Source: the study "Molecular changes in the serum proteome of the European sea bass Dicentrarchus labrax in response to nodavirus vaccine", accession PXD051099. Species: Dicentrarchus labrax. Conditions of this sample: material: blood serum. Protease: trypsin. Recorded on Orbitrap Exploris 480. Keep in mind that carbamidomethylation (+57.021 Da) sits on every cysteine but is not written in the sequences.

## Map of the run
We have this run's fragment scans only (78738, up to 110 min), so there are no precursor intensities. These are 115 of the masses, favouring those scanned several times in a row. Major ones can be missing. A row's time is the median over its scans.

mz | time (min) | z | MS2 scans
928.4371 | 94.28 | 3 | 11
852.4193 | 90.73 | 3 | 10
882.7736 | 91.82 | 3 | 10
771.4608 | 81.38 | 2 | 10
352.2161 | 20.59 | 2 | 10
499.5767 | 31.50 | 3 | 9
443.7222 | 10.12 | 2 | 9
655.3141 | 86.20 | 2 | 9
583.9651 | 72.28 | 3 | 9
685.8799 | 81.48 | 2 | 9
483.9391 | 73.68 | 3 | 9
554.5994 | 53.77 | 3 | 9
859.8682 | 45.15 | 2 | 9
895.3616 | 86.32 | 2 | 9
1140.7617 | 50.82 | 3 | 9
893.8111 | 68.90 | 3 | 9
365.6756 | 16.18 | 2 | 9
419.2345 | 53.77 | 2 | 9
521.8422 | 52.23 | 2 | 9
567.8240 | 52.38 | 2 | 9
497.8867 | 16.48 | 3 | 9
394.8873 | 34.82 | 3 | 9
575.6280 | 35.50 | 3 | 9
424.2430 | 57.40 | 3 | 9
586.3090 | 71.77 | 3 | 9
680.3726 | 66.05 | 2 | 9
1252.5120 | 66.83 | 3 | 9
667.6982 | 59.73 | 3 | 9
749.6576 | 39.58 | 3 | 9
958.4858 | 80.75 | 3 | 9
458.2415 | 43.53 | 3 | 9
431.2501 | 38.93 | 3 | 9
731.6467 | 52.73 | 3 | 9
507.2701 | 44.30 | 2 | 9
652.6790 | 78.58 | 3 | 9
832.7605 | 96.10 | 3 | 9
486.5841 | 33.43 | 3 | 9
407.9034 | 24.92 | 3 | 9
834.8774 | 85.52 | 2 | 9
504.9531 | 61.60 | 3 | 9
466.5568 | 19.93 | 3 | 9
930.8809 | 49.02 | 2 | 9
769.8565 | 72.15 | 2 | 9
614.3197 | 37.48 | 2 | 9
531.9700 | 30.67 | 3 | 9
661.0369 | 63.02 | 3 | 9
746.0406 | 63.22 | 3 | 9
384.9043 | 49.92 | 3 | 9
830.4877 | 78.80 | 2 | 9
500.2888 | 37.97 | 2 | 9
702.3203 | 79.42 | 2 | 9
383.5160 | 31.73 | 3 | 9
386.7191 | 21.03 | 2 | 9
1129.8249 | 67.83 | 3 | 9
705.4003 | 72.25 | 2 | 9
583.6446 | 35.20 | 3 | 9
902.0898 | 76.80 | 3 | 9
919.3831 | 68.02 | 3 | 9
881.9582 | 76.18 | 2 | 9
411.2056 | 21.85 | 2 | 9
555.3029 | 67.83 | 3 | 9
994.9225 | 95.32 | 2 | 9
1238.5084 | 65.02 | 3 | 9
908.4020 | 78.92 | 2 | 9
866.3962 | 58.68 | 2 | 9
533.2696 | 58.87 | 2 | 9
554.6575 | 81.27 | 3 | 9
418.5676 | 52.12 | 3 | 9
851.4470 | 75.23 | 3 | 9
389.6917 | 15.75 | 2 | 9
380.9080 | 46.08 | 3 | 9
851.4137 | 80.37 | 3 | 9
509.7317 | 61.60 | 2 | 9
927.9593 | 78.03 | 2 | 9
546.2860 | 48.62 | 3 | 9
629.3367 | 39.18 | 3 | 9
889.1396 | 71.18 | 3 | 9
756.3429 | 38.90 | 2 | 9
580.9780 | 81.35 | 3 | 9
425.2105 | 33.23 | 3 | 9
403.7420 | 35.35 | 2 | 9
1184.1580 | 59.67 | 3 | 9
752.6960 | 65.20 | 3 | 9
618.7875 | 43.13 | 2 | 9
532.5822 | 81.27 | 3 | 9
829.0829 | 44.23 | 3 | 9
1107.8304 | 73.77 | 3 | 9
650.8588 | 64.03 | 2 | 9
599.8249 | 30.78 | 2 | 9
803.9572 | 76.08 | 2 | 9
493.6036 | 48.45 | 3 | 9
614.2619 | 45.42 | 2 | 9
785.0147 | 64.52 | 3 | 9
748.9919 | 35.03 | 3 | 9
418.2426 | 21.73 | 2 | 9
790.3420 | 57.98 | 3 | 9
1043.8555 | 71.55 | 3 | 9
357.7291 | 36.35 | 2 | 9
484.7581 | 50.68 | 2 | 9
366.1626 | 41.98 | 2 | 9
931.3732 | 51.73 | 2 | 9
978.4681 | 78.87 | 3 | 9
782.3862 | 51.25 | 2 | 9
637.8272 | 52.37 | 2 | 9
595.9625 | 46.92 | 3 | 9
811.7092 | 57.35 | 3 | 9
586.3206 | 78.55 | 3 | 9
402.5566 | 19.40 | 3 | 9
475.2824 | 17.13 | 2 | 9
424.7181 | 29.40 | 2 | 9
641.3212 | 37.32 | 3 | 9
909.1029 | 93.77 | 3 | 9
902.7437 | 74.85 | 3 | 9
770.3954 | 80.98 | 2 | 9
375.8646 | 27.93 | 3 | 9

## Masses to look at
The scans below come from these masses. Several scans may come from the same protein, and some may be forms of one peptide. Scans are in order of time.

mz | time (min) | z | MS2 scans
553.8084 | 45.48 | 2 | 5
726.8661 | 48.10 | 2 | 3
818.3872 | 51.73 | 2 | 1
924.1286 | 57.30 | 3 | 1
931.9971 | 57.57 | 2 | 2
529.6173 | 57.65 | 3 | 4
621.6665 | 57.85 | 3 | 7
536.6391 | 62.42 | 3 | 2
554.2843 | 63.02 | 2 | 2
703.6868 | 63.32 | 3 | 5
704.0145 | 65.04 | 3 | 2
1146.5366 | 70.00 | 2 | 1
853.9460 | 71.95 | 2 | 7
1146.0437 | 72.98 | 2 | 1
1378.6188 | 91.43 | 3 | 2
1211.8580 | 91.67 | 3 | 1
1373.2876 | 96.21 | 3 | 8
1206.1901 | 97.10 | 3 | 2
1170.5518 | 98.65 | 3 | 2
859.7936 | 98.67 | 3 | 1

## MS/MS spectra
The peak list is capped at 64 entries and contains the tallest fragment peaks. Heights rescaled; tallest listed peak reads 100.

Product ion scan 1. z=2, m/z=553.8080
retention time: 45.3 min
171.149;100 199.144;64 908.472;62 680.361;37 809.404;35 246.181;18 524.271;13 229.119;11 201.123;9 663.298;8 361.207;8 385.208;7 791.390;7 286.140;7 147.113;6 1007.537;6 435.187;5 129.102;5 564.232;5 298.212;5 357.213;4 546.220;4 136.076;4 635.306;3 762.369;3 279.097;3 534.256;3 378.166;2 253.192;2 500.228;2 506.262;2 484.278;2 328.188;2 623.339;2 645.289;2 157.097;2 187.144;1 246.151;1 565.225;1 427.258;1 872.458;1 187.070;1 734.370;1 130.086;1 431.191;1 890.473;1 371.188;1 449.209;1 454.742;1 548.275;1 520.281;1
What it could be:
- VVVEGVYDVK, probability 99%
Assignments: 171.149: a2 | 199.144: b2 | 908.472: y8 | 680.361: y6 | 809.404: y7 | 246.181: y2 | 524.271: y4 | 229.119: internal VE | 201.123: internal VE-28 | 361.207: y3 | 385.208: internal VVEG | 791.390: y7-18 | 286.140: internal VEG | 147.113: y1 | 1007.537: y9 | 435.187: internal GVYD | 129.102: y1-18 | 298.212: b3 | 136.076: Y immonium | 279.097: internal YD | 378.166: internal VYD | 506.262: y4-18 | 484.278: b5 | 328.188: internal VVE | 623.339: y5 | 157.097: internal GV | 427.258: b4 | 187.070: internal EG | 130.086: y1-17 | 454.742: y8(2+)

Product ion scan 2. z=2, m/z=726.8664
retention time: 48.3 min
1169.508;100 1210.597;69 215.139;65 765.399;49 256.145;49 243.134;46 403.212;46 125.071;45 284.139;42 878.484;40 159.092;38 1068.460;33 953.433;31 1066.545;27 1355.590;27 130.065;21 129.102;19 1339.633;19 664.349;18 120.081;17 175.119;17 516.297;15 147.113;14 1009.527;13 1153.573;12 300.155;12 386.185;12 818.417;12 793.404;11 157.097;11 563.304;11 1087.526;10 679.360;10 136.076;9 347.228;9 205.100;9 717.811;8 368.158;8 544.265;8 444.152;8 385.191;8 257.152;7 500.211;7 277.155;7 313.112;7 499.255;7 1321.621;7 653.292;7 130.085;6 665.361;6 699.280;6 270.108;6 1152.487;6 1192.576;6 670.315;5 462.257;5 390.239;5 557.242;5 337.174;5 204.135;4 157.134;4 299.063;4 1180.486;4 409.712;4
What it could be:
- IEGSGMLTTTDSIK, probability 99%
Assignments: 1210.597: y12 | 215.139: a2 | 765.399: y7 | 243.134: b2 | 878.484: y8 | 1066.545: y10 | 129.102: y1-18 | 1339.633: y13 | 664.349: y6 | 147.113: y1 | 1009.527: y9 | 1153.573: y11 | 300.155: b3 | 563.304: y5 | 347.228: y3 | 1321.621: y13-18 | 130.085: y1-17 | 462.257: y4 | 557.242: b6-18

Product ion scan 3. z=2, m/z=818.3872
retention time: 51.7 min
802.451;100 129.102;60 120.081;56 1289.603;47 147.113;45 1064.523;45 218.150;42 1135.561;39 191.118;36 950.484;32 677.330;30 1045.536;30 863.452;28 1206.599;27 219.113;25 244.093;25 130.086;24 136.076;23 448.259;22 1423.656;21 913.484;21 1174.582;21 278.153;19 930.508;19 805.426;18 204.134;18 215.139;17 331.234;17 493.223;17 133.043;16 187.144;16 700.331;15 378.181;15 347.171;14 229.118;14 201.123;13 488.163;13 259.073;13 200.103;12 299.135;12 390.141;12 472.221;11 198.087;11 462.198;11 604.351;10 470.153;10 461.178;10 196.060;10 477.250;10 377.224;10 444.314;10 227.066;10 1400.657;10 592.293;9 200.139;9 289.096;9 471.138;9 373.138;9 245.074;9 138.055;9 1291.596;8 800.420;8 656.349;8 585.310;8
What it could be:
- FAQDEDQPTCLLAK, probability 99%
Assignments: 802.451: y7 | 129.102: y1-18 | 120.081: F immonium | 1289.603: y11 | 147.113: y1 | 218.150: y2 | 191.118: a2 | 1045.536: y9 | 219.113: b2 | 244.093: internal QD | 130.086: y1-17 | 913.484: y8-17 | 1174.582: y10 | 930.508: y8 | 331.234: y3 | 133.043: C(cam) immonium | 700.331: y12-18(2+) | 347.171: b3 | 201.123: y2-17 | 488.163: internal QDED | 200.103: internal AQ | 472.221: internal PTCL | 462.198: b4 | 604.351: y5 | 444.314: y4 | 200.139: y2-18 | 373.138: internal QDE | 585.310: internal PTCLL

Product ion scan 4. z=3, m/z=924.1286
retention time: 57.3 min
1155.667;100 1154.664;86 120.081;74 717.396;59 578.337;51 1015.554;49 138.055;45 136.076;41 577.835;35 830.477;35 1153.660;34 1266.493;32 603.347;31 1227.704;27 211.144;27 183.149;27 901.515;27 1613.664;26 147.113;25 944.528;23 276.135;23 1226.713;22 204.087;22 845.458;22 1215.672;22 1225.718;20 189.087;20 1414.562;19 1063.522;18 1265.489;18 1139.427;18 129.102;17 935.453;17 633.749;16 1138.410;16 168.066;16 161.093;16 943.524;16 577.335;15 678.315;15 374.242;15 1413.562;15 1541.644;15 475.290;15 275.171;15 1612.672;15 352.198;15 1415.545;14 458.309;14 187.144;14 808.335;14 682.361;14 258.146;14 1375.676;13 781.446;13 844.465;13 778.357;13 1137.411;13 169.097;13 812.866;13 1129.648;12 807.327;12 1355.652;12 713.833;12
What it could be:
- TLHKYEYQYEAESLNAINGASQLK, probability 98%
Assignments: 717.396: y7 | 1015.554: y10 | 136.076: Y immonium | 830.477: y8 | 603.347: y6 | 901.515: y9 | 147.113: y1 | 1215.672: y12 | 1063.522: b8 | 129.102: y1-18 | 935.453: b7 | 678.315: b10(2+) | 475.290: y4 | 352.198: b3 | 187.144: a2 | 778.357: b12(2+) | 812.866: b13-18(2+) | 1355.652: b10 | 713.833: b11(2+)

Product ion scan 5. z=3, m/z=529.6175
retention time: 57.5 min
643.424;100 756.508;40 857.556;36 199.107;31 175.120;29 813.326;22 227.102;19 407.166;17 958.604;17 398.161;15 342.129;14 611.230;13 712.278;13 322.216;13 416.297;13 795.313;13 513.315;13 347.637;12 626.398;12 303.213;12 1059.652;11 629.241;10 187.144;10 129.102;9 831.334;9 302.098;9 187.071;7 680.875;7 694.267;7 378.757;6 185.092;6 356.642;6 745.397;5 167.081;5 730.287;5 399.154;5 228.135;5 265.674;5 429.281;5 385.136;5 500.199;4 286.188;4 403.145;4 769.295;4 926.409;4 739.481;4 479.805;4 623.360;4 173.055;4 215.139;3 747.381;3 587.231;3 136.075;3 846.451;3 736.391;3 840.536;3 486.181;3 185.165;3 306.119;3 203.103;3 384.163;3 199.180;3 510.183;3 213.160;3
What it could be:
- PEDGETTTILNIKR, probability 99%
Assignments: 643.424: y5 | 756.508: y6 | 857.556: y7 | 199.107: a2 | 175.120: y1 | 813.326: b8-18 | 227.102: b2 | 958.604: y8 | 342.129: b3 | 611.230: b6-18 | 712.278: b7-18 | 322.216: y5(2+) | 416.297: y3 | 513.315: y4-17 | 626.398: y5-17 | 303.213: y2 | 1059.652: y9 | 629.241: b6 | 187.144: internal TI-28 | 831.334: b8 | 302.098: internal EDG | 187.071: internal GE | 680.875: y12(2+) | 378.757: y6(2+) | 185.092: internal TT-18 | 745.397: y13(2+) | 730.287: b7 | 399.154: b4 | 228.135: internal LN | 265.674: y4(2+) | 429.281: y7(2+) | 286.188: y2-17 | 403.145: internal DGET | 926.409: b9-18 | 739.481: y6-17 | 479.805: y8(2+) | 623.360: y11(2+) | 173.055: internal DG | 215.139: internal TI | 736.391: y13-18(2+) | 840.536: y7-17 | 203.103: internal TT | 510.183: b5-18

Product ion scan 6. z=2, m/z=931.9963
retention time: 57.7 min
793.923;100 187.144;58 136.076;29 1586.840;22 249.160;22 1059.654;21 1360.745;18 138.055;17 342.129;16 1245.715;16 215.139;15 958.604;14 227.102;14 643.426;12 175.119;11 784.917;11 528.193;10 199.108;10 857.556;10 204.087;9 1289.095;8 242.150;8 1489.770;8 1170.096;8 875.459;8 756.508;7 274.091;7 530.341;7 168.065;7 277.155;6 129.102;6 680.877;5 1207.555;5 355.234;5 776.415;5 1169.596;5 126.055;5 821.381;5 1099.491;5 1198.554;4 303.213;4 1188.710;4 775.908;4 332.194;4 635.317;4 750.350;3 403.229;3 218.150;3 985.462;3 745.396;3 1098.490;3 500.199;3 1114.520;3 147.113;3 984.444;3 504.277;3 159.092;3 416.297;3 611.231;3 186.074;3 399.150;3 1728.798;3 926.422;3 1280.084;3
Relative to scan 5, this peptide measures about 276.15 Da heavier. The peaks in common include that scan's y3, y5, y6, y7, y8, y9, y12(2+) and y13(2+).
What it could be:
- LYPEDGETTTILNIKR, probability 99%
Assignments: 793.923: y14(2+) | 136.076: Y immonium | 1586.840: y14 | 249.160: a2 | 1059.654: y9 | 1360.745: y12 | 342.129: internal PED | 1245.715: y11 | 958.604: y8 | 227.102: internal PE | 643.426: y5 | 175.119: y1 | 784.917: y14-18(2+) | 528.193: internal PEDGE | 199.108: internal PE-28 | 857.556: y7 | 875.459: y15(2+) | 756.508: y6 | 530.341: y4 | 277.155: b2 | 680.877: y12(2+) | 303.213: y2 | 745.396: y13(2+) | 416.297: y3 | 399.150: internal PEDG
Probably co-isolated: TIYGEEEIKHTYQVNYADMTANAK/3 at m/z 930.44, with 147.113: y1 | 215.139: b2 | 218.150: y2 | 332.194: y3 | 403.229: y4 | 504.277: y5 | 635.317: y6 | 750.350: y7 | 821.381: y8 | 984.444: y9 | 1098.490: y10

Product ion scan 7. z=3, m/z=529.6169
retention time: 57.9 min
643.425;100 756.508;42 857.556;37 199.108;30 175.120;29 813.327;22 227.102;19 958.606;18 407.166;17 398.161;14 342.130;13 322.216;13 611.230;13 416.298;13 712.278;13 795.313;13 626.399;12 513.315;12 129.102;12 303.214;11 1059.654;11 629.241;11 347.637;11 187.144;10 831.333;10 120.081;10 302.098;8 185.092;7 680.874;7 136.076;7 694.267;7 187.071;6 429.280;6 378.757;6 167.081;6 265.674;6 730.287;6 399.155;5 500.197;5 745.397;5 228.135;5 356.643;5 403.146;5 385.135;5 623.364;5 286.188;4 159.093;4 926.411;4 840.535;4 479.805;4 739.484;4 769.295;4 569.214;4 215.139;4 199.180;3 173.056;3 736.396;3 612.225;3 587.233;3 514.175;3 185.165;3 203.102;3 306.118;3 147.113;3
Same precursor as scan 5 and at about the same time. Shared peaks include scan 5's y7, y7(2+), y8, y8(2+), y9, y11(2+), y12(2+) and y13(2+).
What it could be:
- PEDGETTTILNIKR, probability 99%
Assignments: 643.425: y5 | 756.508: y6 | 857.556: y7 | 199.108: a2 | 175.120: y1 | 813.327: b8-18 | 227.102: b2 | 958.606: y8 | 342.130: b3 | 322.216: y5(2+) | 611.230: b6-18 | 416.298: y3 | 712.278: b7-18 | 626.399: y5-17 | 513.315: y4-17 | 303.214: y2 | 1059.654: y9 | 629.241: b6 | 187.144: internal TI-28 | 831.333: b8 | 302.098: internal EDG | 185.092: internal TT-18 | 680.874: y12(2+) | 187.071: internal GE | 429.280: y7(2+) | 378.757: y6(2+) | 265.674: y4(2+) | 730.287: b7 | 399.155: b4 | 745.397: y13(2+) | 228.135: internal LN | 403.146: internal DGET | 623.364: y11(2+) | 286.188: y2-17 | 926.411: b9-18 | 840.535: y7-17 | 479.805: y8(2+) | 739.484: y6-17 | 215.139: internal TI | 173.056: internal DG | 736.396: y13-18(2+) | 203.102: internal TT

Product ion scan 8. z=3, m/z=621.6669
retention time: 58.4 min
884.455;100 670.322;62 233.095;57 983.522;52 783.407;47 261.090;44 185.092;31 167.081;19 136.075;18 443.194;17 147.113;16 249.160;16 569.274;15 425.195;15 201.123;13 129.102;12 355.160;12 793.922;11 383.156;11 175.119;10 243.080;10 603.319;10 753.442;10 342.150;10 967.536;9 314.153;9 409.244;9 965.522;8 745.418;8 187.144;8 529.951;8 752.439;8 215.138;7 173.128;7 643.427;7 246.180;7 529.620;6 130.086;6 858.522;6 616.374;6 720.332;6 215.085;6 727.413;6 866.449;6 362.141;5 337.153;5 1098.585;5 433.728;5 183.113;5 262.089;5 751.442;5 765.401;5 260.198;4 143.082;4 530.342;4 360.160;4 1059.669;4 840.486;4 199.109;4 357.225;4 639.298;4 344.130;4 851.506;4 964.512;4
The same neutral mass as scan 6, at another charge. The peaks in common include scan 6's y1, y4, y5, y9 and y14(2+).
What it could be:
- LYPEDGETTTILNIKR, probability 90%
Assignments: 136.075: Y immonium | 249.160: a2 | 793.922: y14(2+) | 175.119: y1 | 529.951: y14(3+)+i | 643.427: y5 | 529.620: y14(3+) | 866.449: y15-18(2+) | 530.342: y4 | 1059.669: y9

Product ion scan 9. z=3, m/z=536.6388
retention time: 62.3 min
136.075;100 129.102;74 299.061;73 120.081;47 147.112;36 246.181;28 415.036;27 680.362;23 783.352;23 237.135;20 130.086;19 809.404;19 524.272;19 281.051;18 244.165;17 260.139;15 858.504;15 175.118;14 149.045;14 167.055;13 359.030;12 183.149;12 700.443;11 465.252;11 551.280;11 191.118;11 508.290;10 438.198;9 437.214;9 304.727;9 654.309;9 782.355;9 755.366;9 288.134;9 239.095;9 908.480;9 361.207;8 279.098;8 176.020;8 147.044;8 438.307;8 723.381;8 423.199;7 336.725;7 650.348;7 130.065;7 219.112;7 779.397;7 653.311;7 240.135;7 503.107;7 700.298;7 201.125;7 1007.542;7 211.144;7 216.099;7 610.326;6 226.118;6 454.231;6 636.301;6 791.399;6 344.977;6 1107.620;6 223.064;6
Relative to scan 1, this peptide measures about 501.29 Da heavier. Recurring here: scan 1's y1, y2, y3, y4, y6, y7, y8 and y9. Shifted by that mass: scan 1's b2 to 700.443 (b6 here).
What it could be:
- YPLKVVVEGVYDVK, probability 99%
Assignments: 136.075: Y immonium | 129.102: y1-18 | 147.112: y1 | 246.181: y2 | 680.362: y6 | 130.086: y1-17 | 809.404: y7 | 524.272: y4 | 700.443: b6 | 908.480: y8 | 361.207: y3 | 438.307: internal PLKV | 1007.542: y9 | 791.399: y7-18

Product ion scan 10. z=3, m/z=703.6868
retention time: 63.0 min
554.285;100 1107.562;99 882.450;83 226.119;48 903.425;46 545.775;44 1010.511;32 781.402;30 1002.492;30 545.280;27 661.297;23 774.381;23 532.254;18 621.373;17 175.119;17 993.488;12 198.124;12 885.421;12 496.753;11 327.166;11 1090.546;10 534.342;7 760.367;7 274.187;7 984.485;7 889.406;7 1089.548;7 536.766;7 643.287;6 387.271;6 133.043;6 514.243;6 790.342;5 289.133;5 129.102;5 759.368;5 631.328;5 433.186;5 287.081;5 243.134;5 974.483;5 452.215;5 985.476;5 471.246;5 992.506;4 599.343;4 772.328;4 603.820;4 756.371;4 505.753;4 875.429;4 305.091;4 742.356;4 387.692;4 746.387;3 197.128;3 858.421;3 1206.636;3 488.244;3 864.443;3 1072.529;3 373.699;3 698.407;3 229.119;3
What it could be:
- GSCKVEIEVPQTCSFIVR, probability 99%
Assignments: 554.285: y9(2+) | 1107.562: y9 | 882.450: y7 | 226.119: internal PQ | 903.425: b8 | 545.775: y9-17(2+) | 1010.511: y8 | 781.402: y6 | 1002.492: b9 | 545.280: y9-18(2+) | 661.297: b6 | 774.381: b7 | 532.254: b5 | 621.373: y5 | 175.119: y1 | 993.488: y8-17 | 198.124: internal PQ-28 | 885.421: b8-18 | 496.753: y8-18(2+) | 327.166: internal PQT | 534.342: y4 | 274.187: y2 | 984.485: b9-18 | 1089.548: y9-18 | 643.287: b6-18 | 387.271: y3 | 133.043: C(cam) immonium | 514.243: b5-18 | 289.133: internal CK | 433.186: b4 | 287.081: b3-18 | 243.134: internal EI | 974.483: y16-17(2+) | 452.215: b8(2+) | 471.246: internal VEIE | 992.506: y8-18 | 603.820: y10(2+) | 756.371: b7-18 | 505.753: y8(2+) | 875.429: a8 | 305.091: b3 | 387.692: b7(2+) | 746.387: a7 | 197.128: internal VP | 1206.636: y10 | 864.443: y7-18 | 229.119: internal VE

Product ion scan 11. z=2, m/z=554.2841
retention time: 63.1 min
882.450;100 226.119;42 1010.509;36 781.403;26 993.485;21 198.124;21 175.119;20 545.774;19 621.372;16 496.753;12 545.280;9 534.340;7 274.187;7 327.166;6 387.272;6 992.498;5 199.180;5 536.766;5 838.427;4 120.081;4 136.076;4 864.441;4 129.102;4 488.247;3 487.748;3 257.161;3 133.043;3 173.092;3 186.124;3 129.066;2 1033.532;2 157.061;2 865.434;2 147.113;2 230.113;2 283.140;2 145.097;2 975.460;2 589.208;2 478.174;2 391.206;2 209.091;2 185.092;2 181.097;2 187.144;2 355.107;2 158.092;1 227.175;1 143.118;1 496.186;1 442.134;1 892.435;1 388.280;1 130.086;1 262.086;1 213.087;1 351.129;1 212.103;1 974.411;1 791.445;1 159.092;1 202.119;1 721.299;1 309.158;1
Compared with scan 10, the neutral mass is about 1001.48 Da lighter. Shared peaks include that scan's y1, y2, y3, y4, y5, y6, y7 and y8.
What it could be:
- PQTCSFIVR, probability 99%
Assignments: 882.450: y7 | 226.119: b2 | 1010.509: y8 | 781.403: y6 | 993.485: y8-17 | 198.124: a2 | 175.119: y1 | 545.774: precursor-17(2+) | 621.372: y5 | 496.753: y8-18(2+) | 545.280: precursor-18(2+) | 534.340: y4 | 274.187: y2 | 327.166: b3 | 387.272: y3 | 992.498: y8-18 | 120.081: F immonium | 864.441: y7-18 | 257.161: y2-17 | 133.043: C(cam) immonium | 230.113: internal QT | 391.206: y6(2+) | 209.091: b2-17 | 158.092: y1-17 | 496.186: internal TCSF | 262.086: internal TC | 212.103: internal QT-18 | 202.119: internal QT-28 | 721.299: b6 | 309.158: b3-18

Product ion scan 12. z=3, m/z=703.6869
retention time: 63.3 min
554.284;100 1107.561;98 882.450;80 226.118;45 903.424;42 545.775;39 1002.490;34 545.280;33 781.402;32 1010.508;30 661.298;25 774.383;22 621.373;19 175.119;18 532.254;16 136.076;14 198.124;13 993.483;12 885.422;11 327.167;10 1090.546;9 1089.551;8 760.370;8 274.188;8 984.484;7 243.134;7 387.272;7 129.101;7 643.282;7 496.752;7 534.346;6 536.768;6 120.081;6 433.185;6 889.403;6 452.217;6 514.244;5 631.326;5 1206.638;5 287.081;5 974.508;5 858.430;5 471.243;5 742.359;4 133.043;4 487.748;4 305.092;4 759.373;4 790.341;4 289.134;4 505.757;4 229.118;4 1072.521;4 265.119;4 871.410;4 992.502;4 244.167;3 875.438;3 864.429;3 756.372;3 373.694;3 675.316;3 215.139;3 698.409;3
The same precursor as scan 10 and at about the same time. Recurring here: that scan's y5, y6, y7, y8, y8(2+), y9, y9(2+) and y10.
What it could be:
- GSCKVEIEVPQTCSFIVR, probability 99%
Assignments: 554.284: y9(2+) | 1107.561: y9 | 882.450: y7 | 226.118: internal PQ | 903.424: b8 | 545.775: y9-17(2+) | 1002.490: b9 | 545.280: y9-18(2+) | 781.402: y6 | 1010.508: y8 | 661.298: b6 | 774.383: b7 | 621.373: y5 | 175.119: y1 | 532.254: b5 | 198.124: internal PQ-28 | 993.483: y8-17 | 327.167: internal PQT | 1090.546: y9-18+i | 1089.551: y9-18 | 274.188: y2 | 984.484: b9-18 | 243.134: internal EI | 387.272: y3 | 643.282: b6-18 | 496.752: y8-18(2+) | 120.081: F immonium | 433.185: b4 | 452.217: b8(2+) | 514.244: b5-18 | 1206.638: y10 | 287.081: b3-18 | 471.243: internal VEIE | 133.043: C(cam) immonium | 305.092: b3 | 289.134: internal CK | 505.757: y8(2+) | 229.118: internal VE | 992.502: y8-18 | 756.372: b7-18 | 215.139: internal EI-28

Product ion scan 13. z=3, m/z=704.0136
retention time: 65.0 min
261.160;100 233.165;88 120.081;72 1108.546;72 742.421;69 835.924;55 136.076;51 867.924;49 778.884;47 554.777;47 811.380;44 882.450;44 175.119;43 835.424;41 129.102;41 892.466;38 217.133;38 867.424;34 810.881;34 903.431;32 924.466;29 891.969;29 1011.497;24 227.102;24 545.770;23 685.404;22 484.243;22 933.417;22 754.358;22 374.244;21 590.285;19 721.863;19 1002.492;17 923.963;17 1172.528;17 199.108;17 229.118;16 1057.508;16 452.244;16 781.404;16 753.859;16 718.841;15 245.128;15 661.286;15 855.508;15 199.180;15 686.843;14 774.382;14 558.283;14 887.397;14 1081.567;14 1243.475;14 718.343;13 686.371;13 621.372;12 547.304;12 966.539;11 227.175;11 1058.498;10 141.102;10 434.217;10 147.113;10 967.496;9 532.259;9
Relative to scan 12, this peptide measures about 0.98 Da heavier. Shared peaks include scan 12's b5, b7, b8, b9, y1, y5, y6 and y7. Moved by the same mass, divided by the ion's charge: that scan's y8 to 1011.497, y9 to 1108.546, y9(2+) to 554.777.
What it could be:
- GSCKVEIEVPQ[+0.9840]TCSFIVR, probability 99%
Assignments: 120.081: F immonium | 1108.546: y9 | 554.777: y9(2+) | 882.450: y7 | 175.119: y1 | 903.431: b8 | 1011.497: y8 | 545.770: y9-18(2+) | 1002.492: b9 | 781.404: y6 | 774.382: b7 | 621.372: y5 | 532.259: b5

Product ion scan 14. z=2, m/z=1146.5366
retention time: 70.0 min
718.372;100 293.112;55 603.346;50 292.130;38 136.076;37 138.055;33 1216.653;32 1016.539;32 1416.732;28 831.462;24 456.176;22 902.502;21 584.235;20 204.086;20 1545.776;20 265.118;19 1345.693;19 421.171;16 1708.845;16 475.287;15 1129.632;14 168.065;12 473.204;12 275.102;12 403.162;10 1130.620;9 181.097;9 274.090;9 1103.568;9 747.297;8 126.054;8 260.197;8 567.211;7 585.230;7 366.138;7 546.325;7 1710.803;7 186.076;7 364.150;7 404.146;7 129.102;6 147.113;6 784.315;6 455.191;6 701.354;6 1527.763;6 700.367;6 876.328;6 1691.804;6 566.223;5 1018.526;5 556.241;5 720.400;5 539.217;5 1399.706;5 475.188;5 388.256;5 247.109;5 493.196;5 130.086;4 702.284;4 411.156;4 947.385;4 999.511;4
Compared with scan 4, the neutral mass is about 478.31 Da lighter. Shared peaks include that scan's y1, y4 and y6.
What it could be:
- YEYQYEAESLNAIN[+0.9840]GASQLK, probability 99%
Assignments: 718.372: y7 | 293.112: b2 | 603.346: y6 | 292.130: internal YQ | 136.076: Y immonium | 1216.653: y12 | 1016.539: y10 | 1416.732: y14 | 831.462: y8 | 456.176: b3 | 902.502: y9 | 584.235: b4 | 1545.776: y15 | 265.118: a2 | 1345.693: y13 | 421.171: internal EYQ | 1708.845: y16 | 475.287: y4 | 275.102: b2-18 | 403.162: internal EYQ-18 | 747.297: b5 | 260.197: y2 | 567.211: b4-17 | 546.325: y5 | 364.150: internal YEA | 129.102: y1-18 | 147.113: y1 | 455.191: internal YQY | 701.354: y7-17 | 1527.763: y15-18 | 700.367: y7-18 | 1691.804: y16-17 | 566.223: b4-18 | 556.241: a4 | 1399.706: y14-17 | 388.256: y3 | 493.196: internal YEAE | 130.086: y1-17 | 947.385: b7 | 999.511: y10-17

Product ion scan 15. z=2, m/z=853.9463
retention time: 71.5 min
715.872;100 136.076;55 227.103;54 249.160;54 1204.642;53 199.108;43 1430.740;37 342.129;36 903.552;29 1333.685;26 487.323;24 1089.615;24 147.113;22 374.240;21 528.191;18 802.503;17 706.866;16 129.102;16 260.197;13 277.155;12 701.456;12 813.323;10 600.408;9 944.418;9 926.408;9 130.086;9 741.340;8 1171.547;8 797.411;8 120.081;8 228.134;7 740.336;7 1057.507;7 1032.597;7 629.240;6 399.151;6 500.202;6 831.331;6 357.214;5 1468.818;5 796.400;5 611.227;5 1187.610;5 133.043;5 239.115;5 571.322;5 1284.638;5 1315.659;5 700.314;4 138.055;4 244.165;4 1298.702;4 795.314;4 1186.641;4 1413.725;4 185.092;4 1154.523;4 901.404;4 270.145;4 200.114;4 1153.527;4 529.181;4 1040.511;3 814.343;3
Relative to scan 6, this peptide measures about 156.10 Da lighter. Recurring here: that scan's b2. Moved by the same mass: that scan's y2 to 147.113 (y1 here), y3 to 260.197 (y2 here), y4 to 374.240 (y3 here), y5 to 487.323 (y4 here), y6 to 600.408 (y5 here).
What it could be:
- LYPEDGETTTILNIK, probability 99%
Assignments: 715.872: y13(2+) | 136.076: Y immonium | 227.103: internal PE | 249.160: a2 | 1204.642: y11 | 199.108: internal PE-28 | 1430.740: y13 | 342.129: internal PED | 903.552: y8 | 1333.685: y12 | 487.323: y4 | 1089.615: y10 | 147.113: y1 | 374.240: y3 | 528.191: internal PEDGE | 802.503: y7 | 706.866: y13-18(2+) | 129.102: y1-18 | 260.197: y2 | 277.155: b2 | 701.456: y6 | 600.408: y5 | 130.086: y1-17 | 797.411: y14(2+) | 228.134: internal LN | 1032.597: y9 | 629.240: internal PEDGET | 399.151: internal PEDG | 357.214: y3-17 | 1187.610: y11-17 | 1186.641: y11-18

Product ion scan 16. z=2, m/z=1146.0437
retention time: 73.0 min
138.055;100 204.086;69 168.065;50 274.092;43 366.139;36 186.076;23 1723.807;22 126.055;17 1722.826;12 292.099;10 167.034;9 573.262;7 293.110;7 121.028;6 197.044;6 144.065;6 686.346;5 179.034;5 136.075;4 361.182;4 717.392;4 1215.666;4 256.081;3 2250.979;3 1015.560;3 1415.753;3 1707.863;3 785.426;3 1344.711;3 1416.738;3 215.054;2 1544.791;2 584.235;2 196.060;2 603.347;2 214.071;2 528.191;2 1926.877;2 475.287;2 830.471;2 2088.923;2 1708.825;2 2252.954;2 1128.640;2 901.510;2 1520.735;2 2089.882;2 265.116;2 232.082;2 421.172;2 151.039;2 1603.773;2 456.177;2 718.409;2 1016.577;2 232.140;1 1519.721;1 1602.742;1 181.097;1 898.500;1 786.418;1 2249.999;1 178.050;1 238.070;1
Relative to scan 14, the neutral mass is about 0.99 Da lighter. Shared peaks include that scan's b2, b3, b4, y4 and y6. Shifted by that mass: that scan's y7 to 717.392, y8 to 830.471, y9 to 901.510, y10 to 1015.560, y12 to 1215.666.
What it could be:
- YEYQYEAESLNAINGASQLK, probability 90%
Assignments: 293.110: b2 | 136.075: Y immonium | 717.392: y7 | 1215.666: y12 | 1015.560: y10 | 1415.753: y14 | 1707.863: y16 | 1344.711: y13 | 1544.791: y15 | 584.235: b4 | 603.347: y6 | 475.287: y4 | 830.471: y8 | 1128.640: y11 | 901.510: y9 | 265.116: a2 | 456.177: b3

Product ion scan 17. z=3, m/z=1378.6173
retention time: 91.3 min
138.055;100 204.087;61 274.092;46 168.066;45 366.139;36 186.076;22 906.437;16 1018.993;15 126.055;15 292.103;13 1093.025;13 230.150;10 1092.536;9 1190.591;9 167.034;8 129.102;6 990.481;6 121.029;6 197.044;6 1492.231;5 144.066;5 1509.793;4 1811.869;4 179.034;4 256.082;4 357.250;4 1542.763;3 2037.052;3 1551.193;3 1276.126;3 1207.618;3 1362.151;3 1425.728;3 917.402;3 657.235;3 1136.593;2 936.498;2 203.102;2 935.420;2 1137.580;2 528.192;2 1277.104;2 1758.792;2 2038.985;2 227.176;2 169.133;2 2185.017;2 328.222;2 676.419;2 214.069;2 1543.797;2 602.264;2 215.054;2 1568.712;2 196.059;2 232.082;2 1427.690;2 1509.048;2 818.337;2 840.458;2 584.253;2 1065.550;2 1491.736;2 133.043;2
What it could be:
- TTGCSLSEVVDM[+15.9949]DGDGNPVFGPAPSSDAFAAEMERYPLK, probability 90%
Assignments: 906.437: y16(2+) | 1018.993: y19(2+) | 1092.536: y20(2+) | 1190.591: y22(2+) | 129.102: y1-18 | 990.481: y18(2+) | 1811.869: y16 | 357.250: y3 | 1276.126: y24(2+) | 1207.618: y10 | 1362.151: y26(2+) | 1425.728: y12 | 917.402: b9-18 | 1136.593: y9 | 936.498: y7 | 203.102: b2 | 935.420: b9 | 676.419: y5 | 602.264: b6-18 | 818.337: b8-18 | 1065.550: y8 | 133.043: C(cam) immonium

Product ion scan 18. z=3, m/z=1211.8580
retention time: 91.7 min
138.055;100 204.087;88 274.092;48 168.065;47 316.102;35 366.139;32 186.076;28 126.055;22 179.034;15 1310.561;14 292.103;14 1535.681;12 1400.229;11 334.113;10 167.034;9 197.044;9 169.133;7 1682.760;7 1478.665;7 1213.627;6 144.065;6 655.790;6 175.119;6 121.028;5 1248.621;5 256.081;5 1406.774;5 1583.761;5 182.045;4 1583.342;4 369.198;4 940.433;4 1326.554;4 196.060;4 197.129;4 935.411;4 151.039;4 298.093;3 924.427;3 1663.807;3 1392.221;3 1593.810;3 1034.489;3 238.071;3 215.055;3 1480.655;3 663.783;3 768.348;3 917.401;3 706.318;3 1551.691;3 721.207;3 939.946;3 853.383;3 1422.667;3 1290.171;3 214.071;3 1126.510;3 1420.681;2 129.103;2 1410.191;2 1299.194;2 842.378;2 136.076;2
What it could be:
- TTGCSLSEVVDM[+15.9949]DGDGNPVFGPAPSSDAFAAEMER picked at isotope +1, probability 90%
Assignments: 1310.561: y12 | 1535.681: y15 | 1682.760: y16 | 1478.665: y14 | 655.790: y12(2+) | 175.119: y1 | 935.411: b9 | 924.427: y8 | 1034.489: b10 | 768.348: y15(2+) | 917.401: b9-18 | 706.318: y6 | 939.946: y18(2+) | 853.383: y7

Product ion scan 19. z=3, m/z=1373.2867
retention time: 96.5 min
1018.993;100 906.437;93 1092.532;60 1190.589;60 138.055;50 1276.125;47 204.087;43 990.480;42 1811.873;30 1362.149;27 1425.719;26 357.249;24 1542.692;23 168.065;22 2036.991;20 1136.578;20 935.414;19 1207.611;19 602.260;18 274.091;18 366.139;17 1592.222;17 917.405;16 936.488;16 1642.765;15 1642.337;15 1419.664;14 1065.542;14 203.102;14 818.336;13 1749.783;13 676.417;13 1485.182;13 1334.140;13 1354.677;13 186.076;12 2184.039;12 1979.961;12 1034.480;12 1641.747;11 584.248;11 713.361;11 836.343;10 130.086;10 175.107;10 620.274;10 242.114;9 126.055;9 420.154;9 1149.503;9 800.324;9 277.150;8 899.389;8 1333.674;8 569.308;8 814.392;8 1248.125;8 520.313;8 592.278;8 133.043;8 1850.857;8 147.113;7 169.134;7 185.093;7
Compared with scan 17, this peptide measures about 15.99 Da lighter. Shared peaks include that scan's y16, y16(2+), y18(2+), y19(2+), y20(2+), y22(2+), y24(2+) and y26(2+).
What it could be:
- TTGCSLSEVVDMDGDGNPVFGPAPSSDAFAAEMERYPLK, probability 99%
Assignments: 1018.993: y19(2+) | 906.437: y16(2+) | 1092.532: y20(2+) | 1190.589: y22(2+) | 1276.125: y24(2+) | 990.480: y18(2+) | 1811.873: y16 | 1362.149: y26(2+) | 1425.719: y12 | 357.249: y3 | 1542.692: y29(2+) | 2036.991: y19 | 1136.578: y9 | 935.414: b9 | 1207.611: y10 | 602.260: b6-18 | 1592.222: y30(2+) | 917.405: b9-18 | 936.488: y7 | 1419.664: y27(2+) | 1065.542: y8 | 203.102: b2 | 818.336: b8-18 | 1749.783: y33(2+) | 676.417: y5 | 1485.182: y28(2+) | 1354.677: y11 | 2184.039: y20 | 1979.961: y18 | 1034.480: b10 | 1641.747: y31(2+) | 713.361: y12(2+) | 836.343: b8 | 130.086: y1-17 | 175.107: a2 | 620.274: b6 | 242.114: b3-18 | 420.154: b4 | 1149.503: b11 | 569.308: internal PVFGPA | 814.392: y14(2+) | 520.313: y4 | 592.278: a6 | 133.043: C(cam) immonium | 147.113: y1 | 185.093: b2-18

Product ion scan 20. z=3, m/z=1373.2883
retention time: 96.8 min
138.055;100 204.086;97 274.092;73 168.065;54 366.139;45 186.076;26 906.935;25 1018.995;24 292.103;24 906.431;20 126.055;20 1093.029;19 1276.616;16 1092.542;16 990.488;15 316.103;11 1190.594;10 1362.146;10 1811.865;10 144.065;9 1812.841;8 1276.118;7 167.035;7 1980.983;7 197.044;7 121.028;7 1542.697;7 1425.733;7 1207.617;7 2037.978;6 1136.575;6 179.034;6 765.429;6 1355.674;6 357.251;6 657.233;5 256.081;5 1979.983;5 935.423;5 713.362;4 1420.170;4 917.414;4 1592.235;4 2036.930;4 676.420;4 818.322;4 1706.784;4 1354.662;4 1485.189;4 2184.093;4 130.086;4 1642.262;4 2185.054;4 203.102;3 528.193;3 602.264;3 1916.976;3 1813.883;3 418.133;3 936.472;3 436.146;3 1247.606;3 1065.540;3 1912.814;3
The same precursor as scan 19 and at about the same time. Shared peaks include scan 19's y19(2+), y20(2+), y22(2+), y24(2+), y26(2+), y28(2+), y29(2+) and y30(2+).
What it could be:
- TTGCSLSEVVDMDGDGNPVFGPAPSSDAFAAEMERYPLK, probability 99%
Assignments: 906.935: y16(2+)+i | 1018.995: y19(2+) | 906.431: y16(2+) | 1276.616: y24(2+)+i | 1092.542: y20(2+) | 990.488: y18(2+) | 1190.594: y22(2+) | 1362.146: y26(2+) | 1811.865: y16 | 1276.118: y24(2+) | 1980.983: y18+i | 1542.697: y29(2+) | 1425.733: y12 | 1207.617: y10 | 1136.575: y9 | 1355.674: y11+i | 357.251: y3 | 1979.983: y18 | 935.423: b9 | 713.362: y12(2+) | 917.414: b9-18 | 1592.235: y30(2+) | 676.420: y5 | 818.322: b8-18 | 1354.662: y11 | 1485.189: y28(2+) | 130.086: y1-17 | 203.102: b2 | 602.264: b6-18 | 1247.606: y23(2+) | 1065.540: y8

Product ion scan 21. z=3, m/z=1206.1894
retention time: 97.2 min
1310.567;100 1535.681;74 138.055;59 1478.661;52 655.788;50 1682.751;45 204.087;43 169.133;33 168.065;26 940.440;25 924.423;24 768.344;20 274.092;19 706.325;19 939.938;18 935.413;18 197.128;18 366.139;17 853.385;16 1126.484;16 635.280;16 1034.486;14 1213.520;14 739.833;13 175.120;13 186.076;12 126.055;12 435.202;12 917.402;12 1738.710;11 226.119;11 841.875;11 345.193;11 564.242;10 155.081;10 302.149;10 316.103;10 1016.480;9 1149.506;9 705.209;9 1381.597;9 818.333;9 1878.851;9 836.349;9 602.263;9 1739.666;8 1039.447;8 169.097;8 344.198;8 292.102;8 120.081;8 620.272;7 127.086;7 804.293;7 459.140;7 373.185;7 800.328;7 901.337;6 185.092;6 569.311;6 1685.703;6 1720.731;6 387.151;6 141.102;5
Compared with scan 19, the neutral mass is about 501.29 Da lighter. The peaks in common include that scan's b6, b8, b9, b10 and b11. Moved by the same mass: scan 19's y5 to 175.120 (y1 here), y7 to 435.202 (y3 here), y8 to 564.242 (y4 here), y9 to 635.280 (y5 here), y10 to 706.325 (y6 here).
What it could be:
- TTGCSLSEVVDMDGDGNPVFGPAPSSDAFAAEMER, probability 99%
Assignments: 1310.567: y12 | 1535.681: y15 | 1478.661: y14 | 655.788: y12(2+) | 1682.751: y16 | 169.133: internal PV-28 | 940.440: y18(2+)+i | 924.423: y8 | 768.344: y15(2+) | 706.325: y6 | 939.938: y18(2+) | 935.413: b9 | 197.128: internal PV | 853.385: y7 | 1126.484: y10 | 635.280: y5 | 1034.486: b10 | 1213.520: y11 | 739.833: y14(2+) | 175.120: y1 | 435.202: y3 | 917.402: b9-18 | 1738.710: b17 | 226.119: internal GPA | 841.875: y16(2+) | 564.242: y4 | 155.081: internal GP | 302.149: internal FGP | 1016.480: b10-18 | 1149.506: b11 | 1381.597: y13 | 818.333: b8-18 | 1878.851: y18 | 836.349: b8 | 602.263: b6-18 | 1039.447: y9 | 169.097: internal PA | 344.198: internal PVF | 120.081: F immonium | 620.272: b6 | 127.086: internal GP-28 | 373.185: internal FGPA | 185.092: b2-18 | 569.311: internal PVFGPA | 387.151: internal PSSD | 141.102: internal PA-28

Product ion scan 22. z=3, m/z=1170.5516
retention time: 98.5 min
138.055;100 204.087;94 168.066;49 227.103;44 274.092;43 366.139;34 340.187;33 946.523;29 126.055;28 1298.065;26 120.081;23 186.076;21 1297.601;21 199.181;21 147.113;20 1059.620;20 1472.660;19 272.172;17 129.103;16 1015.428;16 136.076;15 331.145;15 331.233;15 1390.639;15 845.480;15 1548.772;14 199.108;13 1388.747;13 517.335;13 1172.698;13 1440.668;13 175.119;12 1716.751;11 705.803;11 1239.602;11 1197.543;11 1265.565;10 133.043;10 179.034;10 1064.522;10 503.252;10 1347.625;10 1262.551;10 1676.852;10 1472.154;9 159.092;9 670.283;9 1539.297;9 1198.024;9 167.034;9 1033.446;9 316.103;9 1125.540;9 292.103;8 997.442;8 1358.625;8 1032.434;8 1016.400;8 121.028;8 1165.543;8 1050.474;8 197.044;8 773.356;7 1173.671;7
What it could be:
- WWCNNGLTPTSNACGIQCSELLTNDVSVAIK picked at isotope +1, probability 90%
Assignments: 946.523: y9 | 147.113: y1 | 1059.620: y10 | 129.103: y1-18 | 1015.428: b8-17 | 331.233: y3 | 845.480: y8 | 1548.772: y14 | 1388.747: y13 | 517.335: y5 | 1172.698: y11 | 133.043: C(cam) immonium | 1676.852: y15 | 159.092: W immonium | 1033.446: b8+i | 1032.434: b8

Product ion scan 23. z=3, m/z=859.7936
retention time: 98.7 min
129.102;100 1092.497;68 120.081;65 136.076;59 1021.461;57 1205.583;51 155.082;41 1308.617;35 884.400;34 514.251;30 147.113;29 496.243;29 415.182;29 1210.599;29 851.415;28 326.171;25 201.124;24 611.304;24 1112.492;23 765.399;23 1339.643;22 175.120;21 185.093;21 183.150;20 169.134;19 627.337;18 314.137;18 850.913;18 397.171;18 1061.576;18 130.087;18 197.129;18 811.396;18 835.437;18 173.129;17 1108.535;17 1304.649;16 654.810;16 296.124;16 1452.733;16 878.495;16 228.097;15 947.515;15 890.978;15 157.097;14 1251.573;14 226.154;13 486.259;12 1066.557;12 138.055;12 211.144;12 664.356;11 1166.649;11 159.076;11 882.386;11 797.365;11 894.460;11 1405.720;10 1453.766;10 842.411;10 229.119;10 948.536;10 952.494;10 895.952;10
Against scan 2, this peptide measures about 1124.64 Da heavier. The peaks in common include that scan's y1, y6, y7, y8, y10, y12 and y13.
What it could be:
- GTSPLDILSIKIEGSGMLTTTDSIK, probability 99%
Assignments: 129.102: y1-18 | 147.113: y1 | 1210.599: y12 | 765.399: y7 | 1339.643: y13 | 1061.576: y20(2+) | 130.087: y1-17 | 1452.733: y14 | 878.495: y8 | 228.097: b3-18 | 947.515: y18(2+) | 890.978: y17(2+) | 1066.557: y10 | 664.356: y6 | 1166.649: y22(2+) | 159.076: b2

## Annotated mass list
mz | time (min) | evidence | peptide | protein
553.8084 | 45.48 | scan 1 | VVVEGVYDVK | apobb.1
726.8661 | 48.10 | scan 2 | IEGSGMLTTTDSIK | a variant or close relative of apobb.1
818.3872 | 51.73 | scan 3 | FAQDEDQPTCLLAK | apobb.1
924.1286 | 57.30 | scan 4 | TLHKYEYQYEAESLNAINGASQLK | apobb.1
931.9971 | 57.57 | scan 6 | LYPEDGETTTILNIKR | apobb.1
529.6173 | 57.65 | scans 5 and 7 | PEDGETTTILNIKR | apobb.1
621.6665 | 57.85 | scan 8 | LYPEDGETTTILNIKR | apobb.1
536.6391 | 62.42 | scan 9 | YPLKVVVEGVYDVK | apobb.1
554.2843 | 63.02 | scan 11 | PQTCSFIVR | apobb.1
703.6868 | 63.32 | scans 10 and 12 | GSCKVEIEVPQTCSFIVR | apobb.1
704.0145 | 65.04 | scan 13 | GSCKVEIEVPQ[+0.9840]TCSFIVR | apobb.1
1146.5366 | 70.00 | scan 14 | YEYQYEAESLNAIN[+0.9840]GASQLK | apobb.1
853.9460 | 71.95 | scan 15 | LYPEDGETTTILNIK | apobb.1
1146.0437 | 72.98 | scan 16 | YEYQYEAESLNAINGASQLK | apobb.1
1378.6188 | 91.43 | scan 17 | TTGCSLSEVVDM[+15.9949]DGDGNPVFGPAPSSDAFAAEMERYPLK | apobb.1
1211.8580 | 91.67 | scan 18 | TTGCSLSEVVDM[+15.9949]DGDGNPVFGPAPSSDAFAAEMER picked at isotope +1 | apobb.1
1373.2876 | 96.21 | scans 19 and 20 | TTGCSLSEVVDMDGDGNPVFGPAPSSDAFAAEMERYPLK | apobb.1
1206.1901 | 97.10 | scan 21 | TTGCSLSEVVDMDGDGNPVFGPAPSSDAFAAEMER | apobb.1
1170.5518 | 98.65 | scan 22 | WWCNNGLTPTSNACGIQCSELLTNDVSVAIK picked at isotope +1 | lysozyme (A0A7R6LUA0)
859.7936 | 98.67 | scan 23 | GTSPLDILSIKIEGSGMLTTTDSIK | a variant or close relative of apobb.1

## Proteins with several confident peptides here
- Scans 1, 2, 3, 4, 5, 6, 7, 8, 9, 10, 11, 12, 13, 14, 15, 16, 17, 18, 19, 20, 21 and 23: 14 peptides of Vitellogenin domain-containing protein (apobb.1, A0A8C4GX89) or of its close relatives.